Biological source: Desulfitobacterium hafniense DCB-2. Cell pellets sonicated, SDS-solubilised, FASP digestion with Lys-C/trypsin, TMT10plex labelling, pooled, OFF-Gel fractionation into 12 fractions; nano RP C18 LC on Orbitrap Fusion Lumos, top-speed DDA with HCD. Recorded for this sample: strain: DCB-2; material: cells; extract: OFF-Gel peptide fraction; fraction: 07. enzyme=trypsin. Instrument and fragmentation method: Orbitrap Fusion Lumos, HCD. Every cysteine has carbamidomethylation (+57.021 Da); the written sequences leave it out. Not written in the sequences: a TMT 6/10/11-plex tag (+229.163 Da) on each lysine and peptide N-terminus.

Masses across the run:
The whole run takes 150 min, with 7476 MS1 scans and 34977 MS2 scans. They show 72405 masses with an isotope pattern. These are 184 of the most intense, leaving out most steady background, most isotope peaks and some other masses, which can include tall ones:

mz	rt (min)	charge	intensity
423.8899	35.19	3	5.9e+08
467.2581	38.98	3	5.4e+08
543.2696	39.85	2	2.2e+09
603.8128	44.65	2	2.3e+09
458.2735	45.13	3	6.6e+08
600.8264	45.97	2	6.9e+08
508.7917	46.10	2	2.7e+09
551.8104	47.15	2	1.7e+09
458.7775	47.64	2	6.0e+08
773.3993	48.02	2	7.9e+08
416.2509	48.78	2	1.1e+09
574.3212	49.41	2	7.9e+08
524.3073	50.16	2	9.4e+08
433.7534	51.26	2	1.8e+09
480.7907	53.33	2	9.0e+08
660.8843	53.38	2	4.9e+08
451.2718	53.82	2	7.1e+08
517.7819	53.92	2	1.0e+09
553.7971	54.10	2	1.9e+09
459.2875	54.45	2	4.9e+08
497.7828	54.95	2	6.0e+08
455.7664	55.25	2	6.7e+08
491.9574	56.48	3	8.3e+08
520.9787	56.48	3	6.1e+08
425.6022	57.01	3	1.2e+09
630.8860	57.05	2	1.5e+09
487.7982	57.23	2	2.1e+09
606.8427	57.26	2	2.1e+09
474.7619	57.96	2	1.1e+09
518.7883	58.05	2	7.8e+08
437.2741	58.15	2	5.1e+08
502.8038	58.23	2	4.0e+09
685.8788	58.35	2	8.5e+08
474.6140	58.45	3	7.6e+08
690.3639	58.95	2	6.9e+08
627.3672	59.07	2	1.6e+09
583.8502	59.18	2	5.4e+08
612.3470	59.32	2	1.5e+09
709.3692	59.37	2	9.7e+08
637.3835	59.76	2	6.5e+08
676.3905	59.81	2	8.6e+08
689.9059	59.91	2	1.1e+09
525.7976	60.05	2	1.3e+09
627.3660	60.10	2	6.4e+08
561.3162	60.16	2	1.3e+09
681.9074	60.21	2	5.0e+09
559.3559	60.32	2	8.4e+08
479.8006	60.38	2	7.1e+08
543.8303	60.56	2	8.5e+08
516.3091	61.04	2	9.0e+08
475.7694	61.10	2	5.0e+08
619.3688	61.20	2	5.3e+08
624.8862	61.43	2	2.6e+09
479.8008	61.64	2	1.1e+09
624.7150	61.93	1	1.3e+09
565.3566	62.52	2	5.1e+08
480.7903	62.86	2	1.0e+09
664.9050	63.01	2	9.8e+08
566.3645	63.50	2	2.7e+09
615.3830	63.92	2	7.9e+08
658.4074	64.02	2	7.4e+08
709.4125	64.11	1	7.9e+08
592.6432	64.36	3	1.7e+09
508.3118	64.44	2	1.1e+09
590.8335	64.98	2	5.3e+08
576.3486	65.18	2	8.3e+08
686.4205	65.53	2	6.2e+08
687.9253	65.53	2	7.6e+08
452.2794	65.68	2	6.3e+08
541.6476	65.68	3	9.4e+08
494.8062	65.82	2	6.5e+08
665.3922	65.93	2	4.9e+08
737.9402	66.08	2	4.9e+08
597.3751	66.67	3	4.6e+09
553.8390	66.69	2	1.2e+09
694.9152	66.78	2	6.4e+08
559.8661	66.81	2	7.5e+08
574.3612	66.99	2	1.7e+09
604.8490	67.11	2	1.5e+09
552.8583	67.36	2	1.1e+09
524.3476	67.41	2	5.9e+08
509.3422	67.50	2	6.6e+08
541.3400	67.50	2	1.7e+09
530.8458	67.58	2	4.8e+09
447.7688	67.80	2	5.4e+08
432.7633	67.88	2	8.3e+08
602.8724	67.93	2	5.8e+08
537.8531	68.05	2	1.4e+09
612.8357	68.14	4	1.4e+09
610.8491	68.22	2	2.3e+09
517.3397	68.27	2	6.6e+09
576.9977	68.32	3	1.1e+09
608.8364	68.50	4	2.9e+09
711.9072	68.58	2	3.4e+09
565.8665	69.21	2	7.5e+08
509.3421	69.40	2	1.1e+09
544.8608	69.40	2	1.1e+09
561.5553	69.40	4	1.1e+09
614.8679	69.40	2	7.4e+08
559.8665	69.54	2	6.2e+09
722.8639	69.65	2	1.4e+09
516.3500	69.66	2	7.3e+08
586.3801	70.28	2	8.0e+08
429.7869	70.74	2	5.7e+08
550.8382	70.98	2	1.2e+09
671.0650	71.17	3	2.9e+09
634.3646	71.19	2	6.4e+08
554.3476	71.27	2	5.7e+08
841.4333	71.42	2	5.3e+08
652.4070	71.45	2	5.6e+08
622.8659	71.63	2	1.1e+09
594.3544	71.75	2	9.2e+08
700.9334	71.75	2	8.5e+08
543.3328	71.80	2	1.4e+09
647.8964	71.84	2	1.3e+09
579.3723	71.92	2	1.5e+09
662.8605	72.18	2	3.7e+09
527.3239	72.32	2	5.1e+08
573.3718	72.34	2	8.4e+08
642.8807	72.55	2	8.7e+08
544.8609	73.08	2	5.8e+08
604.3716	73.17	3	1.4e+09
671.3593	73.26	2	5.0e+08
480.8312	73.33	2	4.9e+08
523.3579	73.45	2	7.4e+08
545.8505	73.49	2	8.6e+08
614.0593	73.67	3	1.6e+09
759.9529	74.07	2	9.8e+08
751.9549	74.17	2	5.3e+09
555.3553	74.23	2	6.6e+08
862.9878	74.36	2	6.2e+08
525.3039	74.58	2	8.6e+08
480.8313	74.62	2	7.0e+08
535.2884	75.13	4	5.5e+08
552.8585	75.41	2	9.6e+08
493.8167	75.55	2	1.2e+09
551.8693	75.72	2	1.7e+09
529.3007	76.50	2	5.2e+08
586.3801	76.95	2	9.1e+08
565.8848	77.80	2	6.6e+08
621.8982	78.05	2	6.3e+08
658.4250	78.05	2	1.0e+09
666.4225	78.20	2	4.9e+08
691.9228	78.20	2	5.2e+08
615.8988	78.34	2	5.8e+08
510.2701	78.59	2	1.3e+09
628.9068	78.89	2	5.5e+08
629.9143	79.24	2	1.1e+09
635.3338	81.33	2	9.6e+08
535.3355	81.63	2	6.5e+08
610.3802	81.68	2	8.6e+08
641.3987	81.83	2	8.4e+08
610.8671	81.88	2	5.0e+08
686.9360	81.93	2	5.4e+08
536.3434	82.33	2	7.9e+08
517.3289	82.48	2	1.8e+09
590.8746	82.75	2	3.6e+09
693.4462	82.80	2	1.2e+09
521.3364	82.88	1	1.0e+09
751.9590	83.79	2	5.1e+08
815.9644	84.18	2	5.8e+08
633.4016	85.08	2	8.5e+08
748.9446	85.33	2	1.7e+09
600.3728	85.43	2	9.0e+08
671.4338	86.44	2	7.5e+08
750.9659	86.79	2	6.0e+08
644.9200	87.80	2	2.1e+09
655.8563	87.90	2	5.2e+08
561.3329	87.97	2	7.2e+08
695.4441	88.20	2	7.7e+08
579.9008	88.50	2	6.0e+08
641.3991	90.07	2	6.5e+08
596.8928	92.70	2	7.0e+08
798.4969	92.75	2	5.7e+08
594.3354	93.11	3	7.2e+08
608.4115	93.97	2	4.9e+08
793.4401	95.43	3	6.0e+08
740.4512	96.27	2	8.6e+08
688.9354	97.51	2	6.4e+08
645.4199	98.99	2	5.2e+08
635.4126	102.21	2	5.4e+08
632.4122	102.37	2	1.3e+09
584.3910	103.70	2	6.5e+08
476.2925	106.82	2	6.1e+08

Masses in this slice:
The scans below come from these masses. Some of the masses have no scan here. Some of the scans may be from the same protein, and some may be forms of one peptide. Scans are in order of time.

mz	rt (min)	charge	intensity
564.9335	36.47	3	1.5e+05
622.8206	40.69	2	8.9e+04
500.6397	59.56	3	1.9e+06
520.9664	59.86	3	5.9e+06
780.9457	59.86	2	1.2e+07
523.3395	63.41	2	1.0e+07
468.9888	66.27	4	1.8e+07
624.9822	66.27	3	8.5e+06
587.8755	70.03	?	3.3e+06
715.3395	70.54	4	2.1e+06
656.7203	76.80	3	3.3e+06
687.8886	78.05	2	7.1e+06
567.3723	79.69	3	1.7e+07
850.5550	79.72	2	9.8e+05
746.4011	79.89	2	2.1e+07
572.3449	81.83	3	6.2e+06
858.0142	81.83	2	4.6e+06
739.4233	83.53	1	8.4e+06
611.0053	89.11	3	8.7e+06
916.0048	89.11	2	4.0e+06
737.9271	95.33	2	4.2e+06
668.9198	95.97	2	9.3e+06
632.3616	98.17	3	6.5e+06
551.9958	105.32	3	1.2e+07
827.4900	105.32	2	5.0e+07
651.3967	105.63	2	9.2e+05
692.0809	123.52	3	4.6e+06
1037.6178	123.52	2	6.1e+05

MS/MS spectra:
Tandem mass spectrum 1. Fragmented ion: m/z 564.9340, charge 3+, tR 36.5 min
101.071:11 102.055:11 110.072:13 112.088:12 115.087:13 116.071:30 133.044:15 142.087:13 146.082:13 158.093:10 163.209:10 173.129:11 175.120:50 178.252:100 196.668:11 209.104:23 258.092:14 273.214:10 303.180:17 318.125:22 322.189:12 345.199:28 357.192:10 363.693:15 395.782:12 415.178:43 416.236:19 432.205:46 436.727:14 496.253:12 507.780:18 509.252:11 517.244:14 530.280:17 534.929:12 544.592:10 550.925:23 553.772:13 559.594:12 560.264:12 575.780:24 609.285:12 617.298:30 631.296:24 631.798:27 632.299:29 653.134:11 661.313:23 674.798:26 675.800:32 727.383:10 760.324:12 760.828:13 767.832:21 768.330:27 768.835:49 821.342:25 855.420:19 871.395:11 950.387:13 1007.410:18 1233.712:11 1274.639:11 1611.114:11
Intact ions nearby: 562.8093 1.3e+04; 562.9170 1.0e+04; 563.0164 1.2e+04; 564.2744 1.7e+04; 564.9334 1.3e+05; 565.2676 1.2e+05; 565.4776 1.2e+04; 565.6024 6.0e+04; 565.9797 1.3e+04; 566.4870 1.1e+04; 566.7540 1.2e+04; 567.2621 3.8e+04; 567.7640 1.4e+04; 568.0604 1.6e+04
Candidate: DANRGECTQPCR (0.99)
Ions assigned:
101.071  Imm-Q
102.055  Imm-E
112.088  Imm-R-NH3
133.044  Imm-C(cam)
158.093  y1-NH3
175.120  y1
318.125  y2-NH3
345.199  b1
363.693  b5-NH3²⁺
415.178  y3-NH3
416.236  b2
432.205  y3
436.727  b6²⁺
530.280  b3
560.264  y4
631.296  b9²⁺
631.798  b9²⁺ 13C
632.299  b9²⁺ 13C2
661.313  y5
674.798  y11²⁺
821.342  y6
855.420  b6-NH3
950.387  y7
1007.410  y8

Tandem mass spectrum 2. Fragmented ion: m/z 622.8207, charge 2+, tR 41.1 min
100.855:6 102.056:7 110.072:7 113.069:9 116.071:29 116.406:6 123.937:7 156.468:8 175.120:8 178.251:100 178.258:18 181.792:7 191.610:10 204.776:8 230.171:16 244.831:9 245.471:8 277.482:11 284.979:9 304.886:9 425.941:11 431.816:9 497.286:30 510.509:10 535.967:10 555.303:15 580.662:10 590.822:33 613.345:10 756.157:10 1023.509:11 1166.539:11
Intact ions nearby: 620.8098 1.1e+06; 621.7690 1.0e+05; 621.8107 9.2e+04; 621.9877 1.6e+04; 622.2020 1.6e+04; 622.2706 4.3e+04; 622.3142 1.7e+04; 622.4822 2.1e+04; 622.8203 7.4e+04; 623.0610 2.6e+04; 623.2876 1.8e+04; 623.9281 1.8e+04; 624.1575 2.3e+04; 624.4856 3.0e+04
Candidate: no confident match

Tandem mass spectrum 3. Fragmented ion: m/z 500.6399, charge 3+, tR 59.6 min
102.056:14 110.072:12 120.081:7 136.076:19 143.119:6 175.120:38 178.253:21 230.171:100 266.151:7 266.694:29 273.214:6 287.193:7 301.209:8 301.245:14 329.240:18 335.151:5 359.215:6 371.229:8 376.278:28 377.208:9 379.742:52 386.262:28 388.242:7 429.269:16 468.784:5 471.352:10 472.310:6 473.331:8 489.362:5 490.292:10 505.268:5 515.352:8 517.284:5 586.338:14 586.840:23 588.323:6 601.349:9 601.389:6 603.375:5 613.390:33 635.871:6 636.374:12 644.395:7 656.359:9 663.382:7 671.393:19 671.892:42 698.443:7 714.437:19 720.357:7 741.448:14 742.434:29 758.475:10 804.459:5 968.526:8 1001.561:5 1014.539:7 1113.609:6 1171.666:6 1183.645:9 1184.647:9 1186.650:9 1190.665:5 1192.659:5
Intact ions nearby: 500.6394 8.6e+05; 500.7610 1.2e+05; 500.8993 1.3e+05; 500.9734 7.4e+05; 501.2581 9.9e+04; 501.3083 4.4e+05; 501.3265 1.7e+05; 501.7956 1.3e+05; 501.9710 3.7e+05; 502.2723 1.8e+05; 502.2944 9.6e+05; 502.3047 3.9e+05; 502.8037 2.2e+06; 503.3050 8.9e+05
Candidate: VGINEPEKR (0.99)
Ions assigned:
102.056  Imm-E
175.120  y1
230.171  cleaved tag
266.694  y2²⁺
301.245  a1
329.240  b1
371.229  y4-NH3²⁺
379.742  y4²⁺
386.262  b2
471.352  a3
515.352  y2-NH3
586.338  y8²⁺
613.390  b4
644.395  y3-NH3
714.437  a5
741.448  y4-NH3
742.434  b5
758.475  y4
968.526  b7
1001.561  y6
1171.666  y8

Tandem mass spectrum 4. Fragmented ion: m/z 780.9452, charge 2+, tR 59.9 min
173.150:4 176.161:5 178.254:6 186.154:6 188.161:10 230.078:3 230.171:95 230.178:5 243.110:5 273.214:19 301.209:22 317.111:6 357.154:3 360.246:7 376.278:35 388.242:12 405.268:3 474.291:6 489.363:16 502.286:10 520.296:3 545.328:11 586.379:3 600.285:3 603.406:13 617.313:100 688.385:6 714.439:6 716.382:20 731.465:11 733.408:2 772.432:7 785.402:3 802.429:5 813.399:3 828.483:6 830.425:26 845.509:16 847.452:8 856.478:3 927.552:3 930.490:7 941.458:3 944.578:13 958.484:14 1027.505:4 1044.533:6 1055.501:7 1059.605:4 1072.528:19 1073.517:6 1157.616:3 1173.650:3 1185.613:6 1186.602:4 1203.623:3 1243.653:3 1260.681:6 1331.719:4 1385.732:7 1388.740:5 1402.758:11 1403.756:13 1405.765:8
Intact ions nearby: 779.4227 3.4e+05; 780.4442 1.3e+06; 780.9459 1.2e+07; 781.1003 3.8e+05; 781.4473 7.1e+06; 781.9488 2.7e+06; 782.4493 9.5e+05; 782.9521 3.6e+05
Candidate: ASNDVNQNLK (0.99)
Ions assigned:
230.078  ND internal
230.171  cleaved tag
243.110  NQ internal
273.214  a1
301.209  b1
317.111  SND internal
357.154  NQN internal
360.246  a2
376.278  y1
388.242  b2
474.291  a3
489.363  y2
502.286  b3
586.379  y3-NH3
600.285  b4-NH3
603.406  y3
617.313  b4
688.385  a5
714.439  y4-NH3
716.382  b5
731.465  y4
772.432  precursor-NH3²⁺
802.429  a6
813.399  b6-NH3
828.483  y5-NH3
830.425  b6
845.509  y5
927.552  y6-NH3
930.490  a7
941.458  b7-NH3
944.578  y6
958.484  b7
1044.533  a8
1055.501  b8-NH3
1059.605  y7
1072.528  b8
1157.616  a9
1173.650  y8
1185.613  b9
1243.653  y9-NH3
1260.681  y9

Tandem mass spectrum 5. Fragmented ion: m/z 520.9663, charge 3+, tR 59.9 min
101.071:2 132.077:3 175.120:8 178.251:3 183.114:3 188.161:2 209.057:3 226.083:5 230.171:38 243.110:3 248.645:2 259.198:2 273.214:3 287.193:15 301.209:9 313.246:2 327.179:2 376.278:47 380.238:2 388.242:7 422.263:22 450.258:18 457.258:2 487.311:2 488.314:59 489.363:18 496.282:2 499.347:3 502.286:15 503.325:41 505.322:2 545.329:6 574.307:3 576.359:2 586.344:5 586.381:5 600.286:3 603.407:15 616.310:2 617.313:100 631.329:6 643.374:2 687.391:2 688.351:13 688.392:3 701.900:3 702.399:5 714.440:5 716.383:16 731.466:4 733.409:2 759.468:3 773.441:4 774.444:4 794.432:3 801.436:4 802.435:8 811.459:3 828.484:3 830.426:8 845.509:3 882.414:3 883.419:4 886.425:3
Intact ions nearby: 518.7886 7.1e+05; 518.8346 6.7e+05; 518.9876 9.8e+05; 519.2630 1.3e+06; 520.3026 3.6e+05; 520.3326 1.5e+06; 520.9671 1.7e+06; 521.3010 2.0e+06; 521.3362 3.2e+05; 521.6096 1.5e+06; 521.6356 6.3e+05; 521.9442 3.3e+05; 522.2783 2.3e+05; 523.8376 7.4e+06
The same neutral mass as scan 4, in a different charge state and at about the same time. Shared peaks include that scan's b4, b5, b6, y1, y2, y3, y4 and y5.
Candidate: ASNDVNQNLK (0.99)
Ions assigned:
101.071  Imm-Q
230.171  cleaved tag
243.110  NQ internal
273.214  a1
301.209  b1
376.278  y1
388.242  b2
489.363  y2
502.286  b3
586.381  y3-NH3
600.286  b4-NH3
603.407  y3
617.313  b4
688.392  a5
714.440  y4-NH3
716.383  b5
731.466  y4
802.435  a6
828.484  y5-NH3
830.426  b6
845.509  y5

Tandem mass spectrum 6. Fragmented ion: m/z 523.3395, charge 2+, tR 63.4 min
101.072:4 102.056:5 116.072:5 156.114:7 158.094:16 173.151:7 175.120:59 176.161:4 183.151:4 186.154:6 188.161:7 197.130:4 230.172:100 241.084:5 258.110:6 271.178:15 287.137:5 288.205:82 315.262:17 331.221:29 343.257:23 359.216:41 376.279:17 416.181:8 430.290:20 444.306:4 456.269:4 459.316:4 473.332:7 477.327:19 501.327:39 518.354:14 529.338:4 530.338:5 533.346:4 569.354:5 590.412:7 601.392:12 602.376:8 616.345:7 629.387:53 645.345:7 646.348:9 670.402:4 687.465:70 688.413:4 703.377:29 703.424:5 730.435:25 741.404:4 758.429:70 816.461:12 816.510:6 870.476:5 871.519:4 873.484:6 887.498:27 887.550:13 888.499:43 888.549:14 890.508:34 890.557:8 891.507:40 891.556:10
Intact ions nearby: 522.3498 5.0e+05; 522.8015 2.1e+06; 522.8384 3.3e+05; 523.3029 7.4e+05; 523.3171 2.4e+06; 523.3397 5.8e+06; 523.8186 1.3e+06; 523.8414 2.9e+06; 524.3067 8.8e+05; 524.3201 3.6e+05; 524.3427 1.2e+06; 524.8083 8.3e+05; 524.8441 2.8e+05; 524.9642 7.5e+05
Candidate: unassigned

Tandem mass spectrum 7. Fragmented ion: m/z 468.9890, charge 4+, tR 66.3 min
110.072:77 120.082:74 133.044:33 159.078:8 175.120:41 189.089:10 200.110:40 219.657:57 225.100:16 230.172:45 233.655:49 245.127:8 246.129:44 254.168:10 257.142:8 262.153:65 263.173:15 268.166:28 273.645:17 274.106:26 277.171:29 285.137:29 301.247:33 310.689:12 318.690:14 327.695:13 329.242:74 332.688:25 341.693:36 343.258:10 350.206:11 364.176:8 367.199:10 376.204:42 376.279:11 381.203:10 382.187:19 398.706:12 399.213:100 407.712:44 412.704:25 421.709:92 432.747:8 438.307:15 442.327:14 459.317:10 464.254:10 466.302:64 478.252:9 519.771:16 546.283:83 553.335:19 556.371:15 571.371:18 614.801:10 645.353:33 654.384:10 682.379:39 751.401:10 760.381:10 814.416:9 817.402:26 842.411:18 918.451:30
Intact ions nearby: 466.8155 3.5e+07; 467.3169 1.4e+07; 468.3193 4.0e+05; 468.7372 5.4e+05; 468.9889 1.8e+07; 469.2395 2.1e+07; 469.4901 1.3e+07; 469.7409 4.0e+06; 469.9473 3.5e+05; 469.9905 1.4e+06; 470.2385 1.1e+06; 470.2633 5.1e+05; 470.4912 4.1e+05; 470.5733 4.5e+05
Candidate: VHSECLTGDVFHSR (0.99)
Ions assigned:
110.072  Imm-H
120.082  Imm-F
133.044  Imm-C(cam)
159.078  TG internal
175.120  y1
200.110  y3²⁺
225.100  HS internal
230.172  cleaved tag
233.655  b2²⁺
245.127  y2-NH3
257.142  FH-CO internal
262.153  y2
268.166  b3-H2O²⁺
273.645  y4²⁺
274.106  TGD internal
277.171  b3²⁺
285.137  FH internal
301.247  a1
329.242  b1
332.688  b4-H2O²⁺
341.693  b4²⁺
381.203  y3-H2O
382.187  y3-NH3
399.213  y3
412.704  b5-H2O²⁺
421.709  b5²⁺
438.307  a2
466.302  b2
478.252  b6²⁺
519.771  b7-H2O²⁺
546.283  y4
553.335  b3
614.801  b9²⁺
645.353  y5
654.384  a4
682.379  b4
760.381  y6
814.416  a5
817.402  y7
842.411  b5
918.451  y8

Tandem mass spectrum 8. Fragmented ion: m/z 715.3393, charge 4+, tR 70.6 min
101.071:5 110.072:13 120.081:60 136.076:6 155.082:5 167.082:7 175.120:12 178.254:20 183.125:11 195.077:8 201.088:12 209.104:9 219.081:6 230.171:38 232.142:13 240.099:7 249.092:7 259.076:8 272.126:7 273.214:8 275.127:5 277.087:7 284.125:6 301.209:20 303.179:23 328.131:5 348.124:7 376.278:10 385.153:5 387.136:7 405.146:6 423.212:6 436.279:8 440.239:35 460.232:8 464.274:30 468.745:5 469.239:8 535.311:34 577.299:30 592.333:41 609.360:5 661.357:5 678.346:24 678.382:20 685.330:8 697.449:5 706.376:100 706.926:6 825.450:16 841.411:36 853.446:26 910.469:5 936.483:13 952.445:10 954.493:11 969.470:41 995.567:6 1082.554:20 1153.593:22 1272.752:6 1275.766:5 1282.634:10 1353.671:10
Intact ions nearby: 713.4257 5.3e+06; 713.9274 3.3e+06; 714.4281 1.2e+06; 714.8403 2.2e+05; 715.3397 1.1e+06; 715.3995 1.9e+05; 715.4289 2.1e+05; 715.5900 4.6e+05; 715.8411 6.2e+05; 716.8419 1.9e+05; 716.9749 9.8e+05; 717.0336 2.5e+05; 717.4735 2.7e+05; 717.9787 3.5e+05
Candidate: AYAGNFTM[+15.9949]EQM[+15.9949]AEAIQYTHHAGR (0.99)
Ions assigned:
101.071  Imm-Q
110.072  Imm-H
120.081  Imm-F
136.076  Imm-Y
175.120  y1
201.088  AE internal
209.104  HA internal
219.081  M[+15.9949]A internal
230.171  cleaved tag
232.142  y2
249.092  TM[+15.9949] internal
259.076  M[+15.9949]E-H2O internal
272.126  AEA internal
273.214  a1
275.127  HH internal
277.087  M[+15.9949]E internal
301.209  b1
303.179  y3
348.124  M[+15.9949]AE internal
387.136  M[+15.9949]EQ-H2O internal
405.146  M[+15.9949]EQ internal
423.212  y4-NH3
436.279  a2
440.239  y4
464.274  b2
535.311  b3
577.299  y5
592.333  b4
678.346  y6
678.382  a5
706.376  b5
825.450  a6
841.411  y7
853.446  b6
936.483  b7-H2O
952.445  y8-NH3
954.493  b7
969.470  y8
1082.554  y9
1153.593  y10
1282.634  y11
1353.671  y12

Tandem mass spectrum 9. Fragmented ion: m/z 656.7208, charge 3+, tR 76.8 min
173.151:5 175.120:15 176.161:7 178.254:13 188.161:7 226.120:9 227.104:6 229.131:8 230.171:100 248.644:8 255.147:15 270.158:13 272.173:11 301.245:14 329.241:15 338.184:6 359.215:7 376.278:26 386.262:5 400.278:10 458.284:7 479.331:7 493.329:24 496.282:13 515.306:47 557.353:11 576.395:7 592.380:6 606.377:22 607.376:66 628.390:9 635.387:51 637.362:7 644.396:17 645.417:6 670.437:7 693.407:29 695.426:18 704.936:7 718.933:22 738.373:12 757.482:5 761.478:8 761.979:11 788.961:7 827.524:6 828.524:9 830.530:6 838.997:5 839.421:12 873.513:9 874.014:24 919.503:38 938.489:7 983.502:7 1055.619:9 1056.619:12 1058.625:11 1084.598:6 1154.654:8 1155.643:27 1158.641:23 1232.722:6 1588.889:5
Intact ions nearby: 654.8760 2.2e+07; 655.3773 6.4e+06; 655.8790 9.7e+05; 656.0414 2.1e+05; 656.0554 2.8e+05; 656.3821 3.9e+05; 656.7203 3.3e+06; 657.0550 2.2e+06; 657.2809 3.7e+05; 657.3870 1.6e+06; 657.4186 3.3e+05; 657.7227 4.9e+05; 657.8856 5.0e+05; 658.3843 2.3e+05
Candidate: VADLKPEPQIM[+15.9949]PR (0.98)
Ions assigned:
175.120  y1
230.171  cleaved tag
255.147  y2-NH3
272.173  y2
301.245  a1
329.241  b1
400.278  b2
493.329  b5²⁺
515.306  b3
606.377  b7²⁺
628.390  b4
635.387  precursor-CH4SO³⁺
693.407  y6-CH4SO
718.933  b9²⁺
919.503  y8-CH4SO
983.502  y8

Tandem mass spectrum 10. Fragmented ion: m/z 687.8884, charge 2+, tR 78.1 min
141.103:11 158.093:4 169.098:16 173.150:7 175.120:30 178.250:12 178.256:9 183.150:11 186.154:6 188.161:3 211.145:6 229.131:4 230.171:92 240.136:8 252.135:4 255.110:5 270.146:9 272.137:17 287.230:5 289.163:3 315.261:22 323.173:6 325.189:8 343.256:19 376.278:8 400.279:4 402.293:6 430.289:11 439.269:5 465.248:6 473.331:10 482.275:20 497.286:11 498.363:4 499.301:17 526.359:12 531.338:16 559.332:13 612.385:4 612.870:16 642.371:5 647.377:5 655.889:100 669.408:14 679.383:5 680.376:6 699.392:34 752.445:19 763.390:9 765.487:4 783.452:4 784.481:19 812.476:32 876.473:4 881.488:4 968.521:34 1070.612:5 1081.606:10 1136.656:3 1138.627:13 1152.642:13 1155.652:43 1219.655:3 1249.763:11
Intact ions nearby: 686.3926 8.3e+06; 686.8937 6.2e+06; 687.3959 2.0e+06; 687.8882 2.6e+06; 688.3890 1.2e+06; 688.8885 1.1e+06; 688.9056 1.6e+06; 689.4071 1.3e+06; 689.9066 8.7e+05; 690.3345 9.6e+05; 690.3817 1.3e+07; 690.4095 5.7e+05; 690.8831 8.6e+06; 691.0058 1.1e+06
Candidate: ISEM[+15.9949]GLPLNR (0.99)
Ions assigned:
158.093  y1-NH3
175.120  y1
230.171  cleaved tag
272.137  y2-NH3
289.163  y2
315.261  a1
325.189  PLN internal
343.256  b1
402.293  a2
430.289  b2
482.275  y4-NH3
499.301  y4
531.338  a3
559.332  b3
612.385  y5
642.371  b4-CH4SO
655.889  precursor-CH4SO²⁺
669.408  y6
699.392  b5-CH4SO
752.445  y7-CH4SO
763.390  b5
812.476  b6-CH4SO
876.473  b6
881.488  y8-CH4SO
968.521  y9-CH4SO
1136.656  b9-CH4SO

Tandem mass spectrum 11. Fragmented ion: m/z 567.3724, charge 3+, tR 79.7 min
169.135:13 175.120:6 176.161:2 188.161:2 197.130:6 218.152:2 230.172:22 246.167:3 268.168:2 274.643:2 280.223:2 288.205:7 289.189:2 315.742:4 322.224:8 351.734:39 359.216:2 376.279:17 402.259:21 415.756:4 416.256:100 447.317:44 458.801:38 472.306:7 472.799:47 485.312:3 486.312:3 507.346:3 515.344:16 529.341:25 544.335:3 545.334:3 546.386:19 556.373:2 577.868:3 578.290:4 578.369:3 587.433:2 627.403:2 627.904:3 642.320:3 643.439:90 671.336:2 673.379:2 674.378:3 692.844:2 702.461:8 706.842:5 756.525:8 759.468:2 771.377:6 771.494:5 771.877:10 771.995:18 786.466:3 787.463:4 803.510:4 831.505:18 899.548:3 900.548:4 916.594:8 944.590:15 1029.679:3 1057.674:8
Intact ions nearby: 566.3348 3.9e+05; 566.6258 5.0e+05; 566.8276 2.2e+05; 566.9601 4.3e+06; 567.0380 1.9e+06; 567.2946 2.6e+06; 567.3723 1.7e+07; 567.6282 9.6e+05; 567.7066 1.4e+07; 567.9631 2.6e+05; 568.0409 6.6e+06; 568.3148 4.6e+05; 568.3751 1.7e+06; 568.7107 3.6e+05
Candidate: KDEIIPVAK (0.99)
Ions assigned:
169.135  PV-CO internal
197.130  PV internal
230.172  cleaved tag
268.168  PVA internal
322.224  y4²⁺
351.734  b2²⁺
376.279  y1
416.256  b3²⁺
447.317  y2
472.799  b4²⁺
529.341  b5²⁺
546.386  y3
577.868  b6²⁺
578.369  b6²⁺ 13C
587.433  b1
627.403  b7²⁺
627.904  b7²⁺ 13C
643.439  y4
702.461  b2
756.525  y5
803.510  a3
831.505  b3
916.594  a4
944.590  b4
1029.679  a5
1057.674  b5

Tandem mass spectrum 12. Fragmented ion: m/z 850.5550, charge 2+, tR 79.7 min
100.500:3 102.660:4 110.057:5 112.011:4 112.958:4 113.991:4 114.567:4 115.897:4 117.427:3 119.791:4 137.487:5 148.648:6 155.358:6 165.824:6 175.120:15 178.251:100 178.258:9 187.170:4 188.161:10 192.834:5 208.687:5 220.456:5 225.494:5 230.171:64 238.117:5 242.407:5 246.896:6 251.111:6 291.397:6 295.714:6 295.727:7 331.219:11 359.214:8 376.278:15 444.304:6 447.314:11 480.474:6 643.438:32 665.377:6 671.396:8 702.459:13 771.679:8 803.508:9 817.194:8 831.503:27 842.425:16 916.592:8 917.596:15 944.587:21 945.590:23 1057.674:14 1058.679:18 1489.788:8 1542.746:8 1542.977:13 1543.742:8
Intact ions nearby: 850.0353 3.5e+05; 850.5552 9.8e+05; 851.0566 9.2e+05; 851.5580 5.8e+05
Same neutral mass as scan 11, in a different charge state and at about the same time. Recurring here: that scan's b2, b3, b4, b5, y1, y2 and y4.
Candidate: KDEIIPVAK (0.98)
Ions assigned:
230.171  cleaved tag
376.278  y1
447.314  y2
643.438  y4
702.459  b2
803.508  a3
831.503  b3
916.592  a4
944.587  b4
945.590  b4 13C
1057.674  b5
1058.679  b5 13C

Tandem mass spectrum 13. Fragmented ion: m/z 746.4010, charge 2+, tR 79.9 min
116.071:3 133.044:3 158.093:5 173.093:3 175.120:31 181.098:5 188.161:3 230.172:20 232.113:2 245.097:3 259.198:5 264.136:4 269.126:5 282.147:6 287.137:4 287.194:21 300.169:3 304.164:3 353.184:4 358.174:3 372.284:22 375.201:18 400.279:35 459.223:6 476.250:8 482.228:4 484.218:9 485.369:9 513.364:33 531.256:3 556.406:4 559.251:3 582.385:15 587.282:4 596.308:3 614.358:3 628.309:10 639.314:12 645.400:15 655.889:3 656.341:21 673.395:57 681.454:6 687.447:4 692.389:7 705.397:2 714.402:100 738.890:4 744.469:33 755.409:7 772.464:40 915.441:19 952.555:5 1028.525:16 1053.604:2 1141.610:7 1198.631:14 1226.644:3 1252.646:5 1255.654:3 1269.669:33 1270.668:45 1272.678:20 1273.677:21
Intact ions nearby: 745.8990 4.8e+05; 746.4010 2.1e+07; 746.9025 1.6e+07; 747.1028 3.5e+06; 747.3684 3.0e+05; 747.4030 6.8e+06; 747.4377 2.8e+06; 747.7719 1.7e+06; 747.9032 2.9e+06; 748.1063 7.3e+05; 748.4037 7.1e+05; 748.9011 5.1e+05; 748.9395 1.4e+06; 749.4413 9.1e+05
Candidate: GLICVPM[+15.9949]TAER (0.99)
Ions assigned:
133.044  Imm-C(cam)
158.093  y1-NH3
175.120  y1
230.172  cleaved tag
259.198  a1
287.137  y2-NH3
287.194  b1
304.164  y2
358.174  y3-NH3
372.284  a2
375.201  y3
400.279  b2
459.223  y4-NH3
476.250  y4
485.369  a3
513.364  b3
645.400  a4
656.341  y6-CH4SO
673.395  b4
714.402  precursor-CH4SO²⁺
744.469  a5
755.409  y7-CH4SO
772.464  b5
915.441  y8-CH4SO
952.555  b7-CH4SO
1028.525  y9-CH4SO
1053.604  b8-CH4SO
1141.610  y10-CH4SO

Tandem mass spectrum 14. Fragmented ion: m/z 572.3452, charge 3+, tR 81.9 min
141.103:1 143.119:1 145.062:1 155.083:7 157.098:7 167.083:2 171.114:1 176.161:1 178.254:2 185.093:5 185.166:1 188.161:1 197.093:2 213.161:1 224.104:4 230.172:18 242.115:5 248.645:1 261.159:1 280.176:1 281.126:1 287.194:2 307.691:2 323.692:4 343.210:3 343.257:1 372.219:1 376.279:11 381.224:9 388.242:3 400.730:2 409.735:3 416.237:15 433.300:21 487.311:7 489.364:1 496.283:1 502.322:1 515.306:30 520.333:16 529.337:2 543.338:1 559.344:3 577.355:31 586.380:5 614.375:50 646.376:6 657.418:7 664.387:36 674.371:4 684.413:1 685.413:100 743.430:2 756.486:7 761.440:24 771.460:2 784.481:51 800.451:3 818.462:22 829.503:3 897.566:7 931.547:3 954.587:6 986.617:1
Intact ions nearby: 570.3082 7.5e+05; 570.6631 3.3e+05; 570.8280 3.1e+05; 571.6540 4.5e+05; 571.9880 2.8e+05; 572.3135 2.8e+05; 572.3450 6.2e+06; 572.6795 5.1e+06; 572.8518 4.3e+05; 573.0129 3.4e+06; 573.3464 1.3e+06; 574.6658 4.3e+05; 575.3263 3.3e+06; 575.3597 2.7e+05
Candidate: GEVVAVIGPSGSGK (0.99)
Ions assigned:
143.119  VA-CO internal
145.062  SG internal
155.083  GP internal
157.098  PS-CO internal
167.083  PS-H2O internal
171.114  VA internal
185.093  PS internal
185.166  VI-CO internal
213.161  VI internal
224.104  GPS-H2O internal
230.172  cleaved tag
242.115  GPS internal
280.176  y4-H2O²⁺
287.194  b1
323.692  y5-H2O²⁺
372.219  y6-H2O²⁺
376.279  y1
381.224  y6²⁺
388.242  a2
400.730  y7-H2O²⁺
409.735  y7²⁺
416.237  b2
433.300  y2
487.311  a3
502.322  y3-H2O
515.306  b3
520.333  y3
559.344  y4-H2O
577.355  y4
586.380  a4
614.375  b4
646.376  y5-H2O
657.418  a5
664.387  y5
685.413  b5
743.430  y6-H2O
756.486  a6
761.440  y6
784.481  b6
800.451  y7-H2O
818.462  y7
897.566  b7
931.547  y8
954.587  b8

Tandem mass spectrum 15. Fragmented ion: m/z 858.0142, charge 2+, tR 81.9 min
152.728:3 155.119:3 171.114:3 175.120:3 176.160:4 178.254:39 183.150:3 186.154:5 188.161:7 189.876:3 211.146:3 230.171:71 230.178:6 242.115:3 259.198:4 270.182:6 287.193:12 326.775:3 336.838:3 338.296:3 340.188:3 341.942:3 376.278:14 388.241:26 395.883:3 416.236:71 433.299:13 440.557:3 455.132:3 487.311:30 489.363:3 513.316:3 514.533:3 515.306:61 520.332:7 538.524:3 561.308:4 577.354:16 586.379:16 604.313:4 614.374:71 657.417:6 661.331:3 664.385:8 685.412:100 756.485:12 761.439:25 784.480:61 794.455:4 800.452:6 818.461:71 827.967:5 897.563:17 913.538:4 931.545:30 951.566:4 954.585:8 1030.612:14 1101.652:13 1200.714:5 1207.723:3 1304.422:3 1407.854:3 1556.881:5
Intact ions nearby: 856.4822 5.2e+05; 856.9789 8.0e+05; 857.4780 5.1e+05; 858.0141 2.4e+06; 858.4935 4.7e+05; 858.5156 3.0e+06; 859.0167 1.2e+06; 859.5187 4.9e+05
Same neutral mass as scan 14, in a different charge state and at about the same time. The peaks in common include that scan's y1, y2, y3, y4, y5, y6, y7 and y8.
Candidate: GEVVAVIGPSGSGK (0.99)
Ions assigned:
171.114  VA internal
230.171  cleaved tag
242.115  GPS internal
259.198  a1
270.182  VVA internal
287.193  b1
376.278  y1
388.241  a2
416.236  b2
433.299  y2
487.311  a3
515.306  b3
520.332  y3
577.354  y4
586.379  a4
614.374  b4
657.417  a5
664.385  y5
685.412  b5
756.485  a6
761.439  y6
784.480  b6
800.452  y7-H2O
818.461  y7
897.563  b7
913.538  y8-H2O
931.545  y8
954.585  b8
1030.612  y9
1101.652  y10
1200.714  y11

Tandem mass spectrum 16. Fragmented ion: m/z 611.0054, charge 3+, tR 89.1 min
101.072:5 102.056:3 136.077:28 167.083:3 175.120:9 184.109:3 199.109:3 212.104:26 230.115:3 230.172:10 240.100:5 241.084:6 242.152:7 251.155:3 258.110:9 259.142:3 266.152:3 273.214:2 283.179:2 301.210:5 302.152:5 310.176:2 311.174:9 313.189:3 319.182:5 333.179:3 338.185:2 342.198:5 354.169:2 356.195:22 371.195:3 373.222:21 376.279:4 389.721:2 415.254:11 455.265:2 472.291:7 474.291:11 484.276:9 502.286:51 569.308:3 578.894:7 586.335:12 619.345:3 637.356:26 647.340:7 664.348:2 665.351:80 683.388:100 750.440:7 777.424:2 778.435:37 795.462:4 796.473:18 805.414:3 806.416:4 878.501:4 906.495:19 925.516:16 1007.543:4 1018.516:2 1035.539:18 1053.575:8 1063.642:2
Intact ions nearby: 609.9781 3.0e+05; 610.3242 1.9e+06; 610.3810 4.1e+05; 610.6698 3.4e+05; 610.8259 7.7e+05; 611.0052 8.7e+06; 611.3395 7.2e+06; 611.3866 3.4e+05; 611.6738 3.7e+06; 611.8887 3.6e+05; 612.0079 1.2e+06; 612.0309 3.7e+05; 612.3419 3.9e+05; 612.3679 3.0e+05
Candidate: ANSYLQELPNVPTR (0.99)
Ions assigned:
101.072  Imm-Q
102.056  Imm-E
136.077  Imm-Y
175.120  y1
184.109  PN-CO internal
199.109  PT internal
212.104  PN internal
230.115  QE-CO internal
230.172  cleaved tag
240.100  QE-H2O internal
242.152  LQ internal
258.110  QE internal
259.142  y2-NH3
273.214  a1
301.210  b1
311.174  PNV internal
342.198  y6²⁺
356.195  y3-NH3
371.195  LQE internal
373.222  y3
415.254  b2
455.265  y4-NH3
472.291  y4
474.291  a3
484.276  b3-H2O
502.286  b3
569.308  y5-NH3
586.335  y5
637.356  a4
647.340  b4-H2O
665.351  b4
683.388  y6
750.440  a5
778.435  b5
796.473  y7
878.501  a6
906.495  b6
925.516  y8
1007.543  a7
1018.516  b7-NH3
1035.539  b7
1053.575  y9

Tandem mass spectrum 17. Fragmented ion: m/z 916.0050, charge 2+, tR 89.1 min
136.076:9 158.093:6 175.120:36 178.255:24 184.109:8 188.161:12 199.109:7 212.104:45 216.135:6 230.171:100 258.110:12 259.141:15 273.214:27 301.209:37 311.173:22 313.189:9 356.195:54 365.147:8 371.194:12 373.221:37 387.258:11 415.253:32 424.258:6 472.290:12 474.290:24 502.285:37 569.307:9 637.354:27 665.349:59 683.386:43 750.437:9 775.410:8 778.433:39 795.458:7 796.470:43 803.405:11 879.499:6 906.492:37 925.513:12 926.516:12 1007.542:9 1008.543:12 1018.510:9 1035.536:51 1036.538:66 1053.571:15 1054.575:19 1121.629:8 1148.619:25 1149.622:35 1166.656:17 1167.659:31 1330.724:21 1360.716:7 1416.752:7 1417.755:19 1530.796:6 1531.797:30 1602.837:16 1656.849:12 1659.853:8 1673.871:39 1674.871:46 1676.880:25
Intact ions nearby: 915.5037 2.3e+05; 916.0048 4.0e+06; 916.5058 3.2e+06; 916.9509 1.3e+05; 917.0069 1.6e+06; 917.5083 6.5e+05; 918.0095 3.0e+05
Same neutral mass as scan 16, in a different charge state and at about the same time. Shared peaks include scan 16's b7, y1, y3, y4, y6, y7, y8 and y9.
Candidate: ANSYLQELPNVPTR (0.99)
Ions assigned:
136.076  Imm-Y
158.093  y1-NH3
175.120  y1
184.109  PN-CO internal
199.109  PT internal
212.104  PN internal
230.171  cleaved tag
258.110  QE internal
259.141  y2-NH3
273.214  a1
301.209  b1
311.173  PNV internal
356.195  y3-NH3
365.147  NSY internal
371.194  LQE internal
373.221  y3
387.258  a2
415.253  b2
424.258  LPNV internal
472.290  y4
474.290  a3
502.285  b3
569.307  y5-NH3
637.354  a4
665.349  b4
683.386  y6
750.437  a5
778.433  b5
796.470  y7
906.492  b6
925.513  y8
926.516  y8 13C
1007.542  a7
1018.510  b7-NH3
1035.536  b7
1036.538  y9-NH3
1053.571  y9
1054.575  y9 13C
1148.619  b8
1149.622  y10-NH3
1166.656  y10
1416.752  y12
1530.796  y13

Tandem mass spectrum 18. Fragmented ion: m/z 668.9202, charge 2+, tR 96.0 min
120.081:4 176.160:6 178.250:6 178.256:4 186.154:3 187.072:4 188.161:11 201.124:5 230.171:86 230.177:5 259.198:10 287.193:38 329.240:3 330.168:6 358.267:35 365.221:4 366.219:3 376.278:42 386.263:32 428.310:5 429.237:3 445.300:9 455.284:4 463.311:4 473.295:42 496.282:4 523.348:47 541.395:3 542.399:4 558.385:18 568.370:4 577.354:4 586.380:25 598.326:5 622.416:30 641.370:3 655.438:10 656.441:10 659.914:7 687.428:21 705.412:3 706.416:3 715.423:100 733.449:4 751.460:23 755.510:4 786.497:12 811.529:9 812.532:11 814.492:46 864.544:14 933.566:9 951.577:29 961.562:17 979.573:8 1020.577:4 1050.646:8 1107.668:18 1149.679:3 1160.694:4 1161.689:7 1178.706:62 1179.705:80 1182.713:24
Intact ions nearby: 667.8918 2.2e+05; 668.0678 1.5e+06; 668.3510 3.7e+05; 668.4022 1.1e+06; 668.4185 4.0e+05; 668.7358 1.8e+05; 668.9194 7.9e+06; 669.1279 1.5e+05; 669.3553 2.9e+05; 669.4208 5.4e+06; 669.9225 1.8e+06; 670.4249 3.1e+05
Candidate: GVSLEVFK (0.99)
Ions assigned:
120.081  Imm-F
201.124  SL internal
230.171  cleaved tag
259.198  a1
287.193  b1
330.168  SLE internal
358.267  a2
376.278  y1
386.263  b2
429.237  VSLE internal
445.300  a3
455.284  b3-H2O
473.295  b3
523.348  y2
558.385  a4
568.370  b4-H2O
586.380  b4
622.416  y3
659.914  precursor-H2O²⁺
687.428  a5
715.423  b5
733.449  y4-H2O
751.460  y4
786.497  a6
814.492  b6
864.544  y5
933.566  y6-H2O
951.577  y6
961.562  b7
1050.646  y7

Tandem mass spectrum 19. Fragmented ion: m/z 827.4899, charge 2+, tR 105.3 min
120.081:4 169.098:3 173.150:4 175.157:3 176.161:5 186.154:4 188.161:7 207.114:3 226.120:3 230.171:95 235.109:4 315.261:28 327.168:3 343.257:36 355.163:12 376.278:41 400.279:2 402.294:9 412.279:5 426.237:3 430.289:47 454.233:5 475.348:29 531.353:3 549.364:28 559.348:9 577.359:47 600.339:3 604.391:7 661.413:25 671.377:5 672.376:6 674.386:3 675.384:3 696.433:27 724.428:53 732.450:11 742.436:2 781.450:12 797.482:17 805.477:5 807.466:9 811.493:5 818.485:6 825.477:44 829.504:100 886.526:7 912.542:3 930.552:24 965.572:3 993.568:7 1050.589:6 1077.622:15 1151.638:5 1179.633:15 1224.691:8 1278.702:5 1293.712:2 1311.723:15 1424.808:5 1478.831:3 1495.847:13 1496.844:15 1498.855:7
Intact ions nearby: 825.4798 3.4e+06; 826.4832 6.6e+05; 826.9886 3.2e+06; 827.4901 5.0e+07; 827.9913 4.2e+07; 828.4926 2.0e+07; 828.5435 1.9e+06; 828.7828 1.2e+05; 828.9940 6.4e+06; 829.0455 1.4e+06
Candidate: LSFFTPAGEVK (0.99)
Ions assigned:
120.081  Imm-F
169.098  PA internal
207.114  SF-CO internal
226.120  PAG internal
230.171  cleaved tag
235.109  SF internal
315.261  a1
327.168  TPAG internal
343.257  b1
355.163  PAGE internal
376.278  y1
402.294  a2
412.279  b2-H2O
430.289  b2
454.233  PAGEV internal
475.348  y2
549.364  a3
559.348  b3-H2O
577.359  b3
604.391  y3
661.413  y4
696.433  a4
724.428  b4
732.450  y5
797.482  a5
807.466  b5-H2O
811.493  y6-H2O
818.485  precursor-H2O²⁺
825.477  b5
829.504  y6
912.542  y7-H2O
930.552  y7
965.572  a7
993.568  b7
1050.589  b8
1077.622  y8
1151.638  a9
1179.633  b9
1224.691  y9
1278.702  b10
1293.712  y10-H2O
1311.723  y10

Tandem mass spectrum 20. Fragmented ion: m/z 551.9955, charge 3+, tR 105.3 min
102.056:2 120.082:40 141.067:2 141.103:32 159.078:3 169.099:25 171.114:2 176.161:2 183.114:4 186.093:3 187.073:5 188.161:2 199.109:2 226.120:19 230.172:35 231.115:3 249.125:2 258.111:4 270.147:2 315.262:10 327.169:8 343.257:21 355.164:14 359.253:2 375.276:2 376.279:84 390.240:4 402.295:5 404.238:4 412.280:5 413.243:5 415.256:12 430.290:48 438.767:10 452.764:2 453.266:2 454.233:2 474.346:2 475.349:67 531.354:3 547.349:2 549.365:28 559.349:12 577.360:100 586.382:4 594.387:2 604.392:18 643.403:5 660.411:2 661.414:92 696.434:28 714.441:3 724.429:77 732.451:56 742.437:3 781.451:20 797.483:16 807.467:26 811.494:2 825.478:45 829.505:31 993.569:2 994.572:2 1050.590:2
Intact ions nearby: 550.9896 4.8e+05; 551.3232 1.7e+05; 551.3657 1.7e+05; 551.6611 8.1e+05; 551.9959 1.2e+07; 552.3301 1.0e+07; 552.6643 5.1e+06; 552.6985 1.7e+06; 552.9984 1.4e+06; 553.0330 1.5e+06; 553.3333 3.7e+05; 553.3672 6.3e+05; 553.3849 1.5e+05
The same neutral mass as scan 19, in a different charge state and at about the same time. The peaks in common include scan 19's b7, b8, y1, y2, y3, y4, y5 and y6.
Candidate: LSFFTPAGEVK (0.99)
Ions assigned:
102.056  Imm-E
120.082  Imm-F
141.103  PA-CO internal
159.078  GE-CO internal
169.099  PA internal
171.114  TP-CO internal
187.073  GE internal
199.109  TP internal
226.120  PAG internal
230.172  cleaved tag
231.115  FT-H2O internal
249.125  FT internal
258.111  AGE internal
270.147  TPA internal
315.262  a1
327.169  TPAG internal
343.257  b1
355.164  PAGE internal
359.253  y1-NH3
376.279  y1
402.295  a2
412.280  b2-H2O
415.256  y6²⁺
430.290  b2
454.233  PAGEV internal
475.349  y2
549.365  a3
559.349  b3-H2O
577.360  b3
586.382  y3-H2O
604.392  y3
643.403  y4-H2O
661.414  y4
696.434  a4
714.441  y5-H2O
724.429  b4
732.451  y5
797.483  a5
807.467  b5-H2O
811.494  y6-H2O
825.478  b5
829.505  y6
993.569  b7
994.572  b7 13C
1050.590  b8

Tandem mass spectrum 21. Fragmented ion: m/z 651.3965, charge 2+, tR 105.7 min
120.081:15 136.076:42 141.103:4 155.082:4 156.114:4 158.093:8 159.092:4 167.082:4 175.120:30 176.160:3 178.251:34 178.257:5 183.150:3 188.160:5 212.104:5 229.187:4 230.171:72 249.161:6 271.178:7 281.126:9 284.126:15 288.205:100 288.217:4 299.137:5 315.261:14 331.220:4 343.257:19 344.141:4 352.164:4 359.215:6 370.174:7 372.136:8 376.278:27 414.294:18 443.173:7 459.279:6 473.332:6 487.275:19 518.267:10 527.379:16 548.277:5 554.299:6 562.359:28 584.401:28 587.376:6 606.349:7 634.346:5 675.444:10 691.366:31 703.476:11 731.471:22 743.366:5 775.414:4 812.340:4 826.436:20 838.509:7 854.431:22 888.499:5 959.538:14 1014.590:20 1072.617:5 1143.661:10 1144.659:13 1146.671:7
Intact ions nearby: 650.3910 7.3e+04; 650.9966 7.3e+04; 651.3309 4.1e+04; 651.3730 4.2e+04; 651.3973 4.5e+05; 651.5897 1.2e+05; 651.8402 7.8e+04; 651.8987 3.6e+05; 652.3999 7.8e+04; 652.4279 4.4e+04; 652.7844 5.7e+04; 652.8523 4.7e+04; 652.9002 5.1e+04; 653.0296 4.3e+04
Candidate: LALGFPADLR (0.99)
Ions assigned:
120.081  Imm-F
158.093  y1-NH3
175.120  y1
230.171  cleaved tag
271.178  y2-NH3
284.126  PAD internal
288.205  y2
315.261  a1
343.257  b1
414.294  b2
527.379  b3
554.299  y5-NH3
584.401  b4
703.476  a5
731.471  b5
775.414  y7
888.499  y8
959.538  y9
1014.590  b8

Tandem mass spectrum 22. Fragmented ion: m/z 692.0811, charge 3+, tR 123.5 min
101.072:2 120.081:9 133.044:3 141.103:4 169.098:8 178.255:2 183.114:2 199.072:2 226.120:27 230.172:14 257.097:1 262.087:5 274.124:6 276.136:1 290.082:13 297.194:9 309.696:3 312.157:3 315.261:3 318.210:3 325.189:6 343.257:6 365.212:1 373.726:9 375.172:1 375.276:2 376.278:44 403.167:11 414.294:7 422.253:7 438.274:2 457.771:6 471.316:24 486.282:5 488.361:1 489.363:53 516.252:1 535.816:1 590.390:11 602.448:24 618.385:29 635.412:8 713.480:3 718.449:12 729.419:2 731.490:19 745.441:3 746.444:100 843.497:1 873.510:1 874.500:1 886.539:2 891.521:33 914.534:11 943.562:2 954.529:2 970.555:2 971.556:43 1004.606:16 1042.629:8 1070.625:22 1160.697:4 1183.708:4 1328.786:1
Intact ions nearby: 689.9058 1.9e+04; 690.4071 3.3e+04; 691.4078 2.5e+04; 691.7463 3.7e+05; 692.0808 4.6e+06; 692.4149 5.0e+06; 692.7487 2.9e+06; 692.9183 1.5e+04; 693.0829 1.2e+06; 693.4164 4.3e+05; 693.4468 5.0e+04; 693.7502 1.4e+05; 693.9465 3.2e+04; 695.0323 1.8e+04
Candidate: LAGFQPAGVICEILK (0.99)
Ions assigned:
101.072  Imm-Q
120.081  Imm-F
133.044  Imm-C(cam)
141.103  PA-CO internal
169.098  PA internal
226.120  QP internal
230.172  cleaved tag
262.087  CE-CO internal
274.124  IC internal
276.136  FQ internal
290.082  CE internal
315.261  a1
325.189  PAGV internal
343.257  b1
376.278  y1
403.167  ICE internal
414.294  b2
438.274  PAGVI internal
471.316  b3
489.363  y2
516.252  ICEI internal
590.390  a4
602.448  y3
618.385  b4
713.480  y4-H2O
718.449  a5
729.419  b5-NH3
731.490  y4
746.444  b5
843.497  b6
873.510  y5-H2O
874.500  y5-NH3
886.539  a7
891.521  y5
914.534  b7
943.562  a8
954.529  b8-NH3
971.556  b8
1004.606  y6
1042.629  a9
1070.625  b9
1160.697  y8
1183.708  b10
1328.786  y10

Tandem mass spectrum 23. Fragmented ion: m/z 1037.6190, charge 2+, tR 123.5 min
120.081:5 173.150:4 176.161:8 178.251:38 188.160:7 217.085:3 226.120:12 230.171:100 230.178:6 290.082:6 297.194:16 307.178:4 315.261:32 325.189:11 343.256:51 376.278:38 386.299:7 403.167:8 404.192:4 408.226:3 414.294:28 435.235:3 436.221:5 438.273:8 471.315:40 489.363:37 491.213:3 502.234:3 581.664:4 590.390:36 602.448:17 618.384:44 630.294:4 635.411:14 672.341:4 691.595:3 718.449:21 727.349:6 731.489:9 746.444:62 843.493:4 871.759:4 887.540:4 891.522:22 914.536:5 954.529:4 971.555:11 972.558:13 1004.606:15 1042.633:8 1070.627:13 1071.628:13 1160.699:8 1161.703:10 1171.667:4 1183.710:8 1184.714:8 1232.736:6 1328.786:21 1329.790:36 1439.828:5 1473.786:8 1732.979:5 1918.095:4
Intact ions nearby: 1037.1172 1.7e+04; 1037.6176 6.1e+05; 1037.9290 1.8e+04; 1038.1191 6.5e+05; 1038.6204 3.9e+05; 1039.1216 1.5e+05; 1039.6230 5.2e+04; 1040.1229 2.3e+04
Same neutral mass as scan 22, at another charge and at about the same time. Recurring here: scan 22's y1, y2, y3, y4, y5, y6, y8 and y10.
Candidate: LAGFQPAGVICEILK (0.99)
Ions assigned:
120.081  Imm-F
226.120  QP internal
230.171  cleaved tag
290.082  CE internal
315.261  a1
325.189  PAGV internal
343.256  b1
376.278  y1
386.299  a2
403.167  ICE internal
404.192  AGFQ internal
414.294  b2
438.273  PAGVI internal
471.315  b3
489.363  y2
502.234  VICE internal
590.390  a4
602.448  y3
618.384  b4
718.449  a5
731.489  y4
746.444  b5
843.493  b6
891.522  y5
914.536  b7
954.529  b8-NH3
971.555  b8
972.558  b8 13C
1004.606  y6
1042.633  a9
1070.627  b9
1071.628  b9 13C
1160.699  y8
1161.703  y8 13C
1183.710  b10
1184.714  b10 13C
1328.786  y10
1439.828  y11-NH3

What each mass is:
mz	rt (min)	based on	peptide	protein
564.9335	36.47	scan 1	DANRGECTQPCR	Peptidase U32 (B8FQB5)
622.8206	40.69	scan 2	unknown	-
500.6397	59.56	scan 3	VGINEPEKR	Oligopeptide/dipeptide ABC transporter, ATPase subunit (B8FZY0)
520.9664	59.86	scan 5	ASNDVNQNLK	Polyprenyl synthetase (B8G2M9)
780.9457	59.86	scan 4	ASNDVNQNLK	Polyprenyl synthetase (B8G2M9)
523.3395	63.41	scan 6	unknown	-
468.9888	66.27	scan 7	VHSECLTGDVFHSR	ribBA
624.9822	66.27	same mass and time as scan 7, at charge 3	VHSECLTGDVFHSR	ribBA
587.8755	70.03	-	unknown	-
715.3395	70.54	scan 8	AYAGNFTM[+15.9949]EQM[+15.9949]AEAIQYTHHAGR	Peptidase U32 (B8FQB5)
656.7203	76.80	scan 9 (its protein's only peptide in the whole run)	VADLKPEPQIM[+15.9949]PR	FAD dependent oxidoreductase (B8FX11) (rests on one peptide)
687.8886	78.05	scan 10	ISEM[+15.9949]GLPLNR	CO dehydrogenase/acetyl-CoA synthase delta subunit, TIM barrel (B8FX98)
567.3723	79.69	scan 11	KDEIIPVAK	ABC transporter related (B8FWQ1)
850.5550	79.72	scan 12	KDEIIPVAK	ABC transporter related (B8FWQ1)
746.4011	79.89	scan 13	GLICVPM[+15.9949]TAER	ribBA
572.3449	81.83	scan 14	GEVVAVIGPSGSGK	ABC transporter related (B8FWQ1)
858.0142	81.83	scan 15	GEVVAVIGPSGSGK	ABC transporter related (B8FWQ1)
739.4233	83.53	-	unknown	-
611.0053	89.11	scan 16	ANSYLQELPNVPTR	Polyprenyl synthetase (B8G2M9)
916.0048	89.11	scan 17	ANSYLQELPNVPTR	Polyprenyl synthetase (B8G2M9)
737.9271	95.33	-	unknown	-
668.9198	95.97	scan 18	GVSLEVFK	ABC transporter related (B8FWQ1)
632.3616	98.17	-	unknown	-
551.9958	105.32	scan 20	LSFFTPAGEVK	Oligopeptide/dipeptide ABC transporter, ATPase subunit (B8FZY0)
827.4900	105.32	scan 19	LSFFTPAGEVK	Oligopeptide/dipeptide ABC transporter, ATPase subunit (B8FZY0)
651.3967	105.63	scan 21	LALGFPADLR	ribBA
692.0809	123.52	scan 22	LAGFQPAGVICEILK	ribBA
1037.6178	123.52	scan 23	LAGFQPAGVICEILK	ribBA

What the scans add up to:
- Scans 1 and 8: 2 peptides of Peptidase U32 (Dhaf_3558, B8FQB5). These scans cover residues 44-66 and 192-203 of its 430 residues.
- Scans 3, 19 and 20: 2 peptides of Oligopeptide/dipeptide ABC transporter, ATPase subunit (Dhaf_3018, B8FZY0). These scans cover residues 13-23 and 140-148 of its 335 residues.
- Scans 4, 5, 16 and 17: 2 peptides of Polyprenyl synthetase (Dhaf_3361, B8G2M9). These scans cover residues 152-161 and 294-307 of its 322 residues.
- Scans 7, 13, 21, 22 and 23: 4 peptides of Riboflavin biosynthesis protein RibBA (ribBA, B8FXB5). These scans cover residues 56-66, 154-168, 254-267 and 323-332 of its 402 residues.
- Scans 11, 12, 14, 15 and 18: 3 peptides of ABC transporter related (Dhaf_4548, B8FWQ1). These scans cover residues 21-42 and 122-130 of its 254 residues.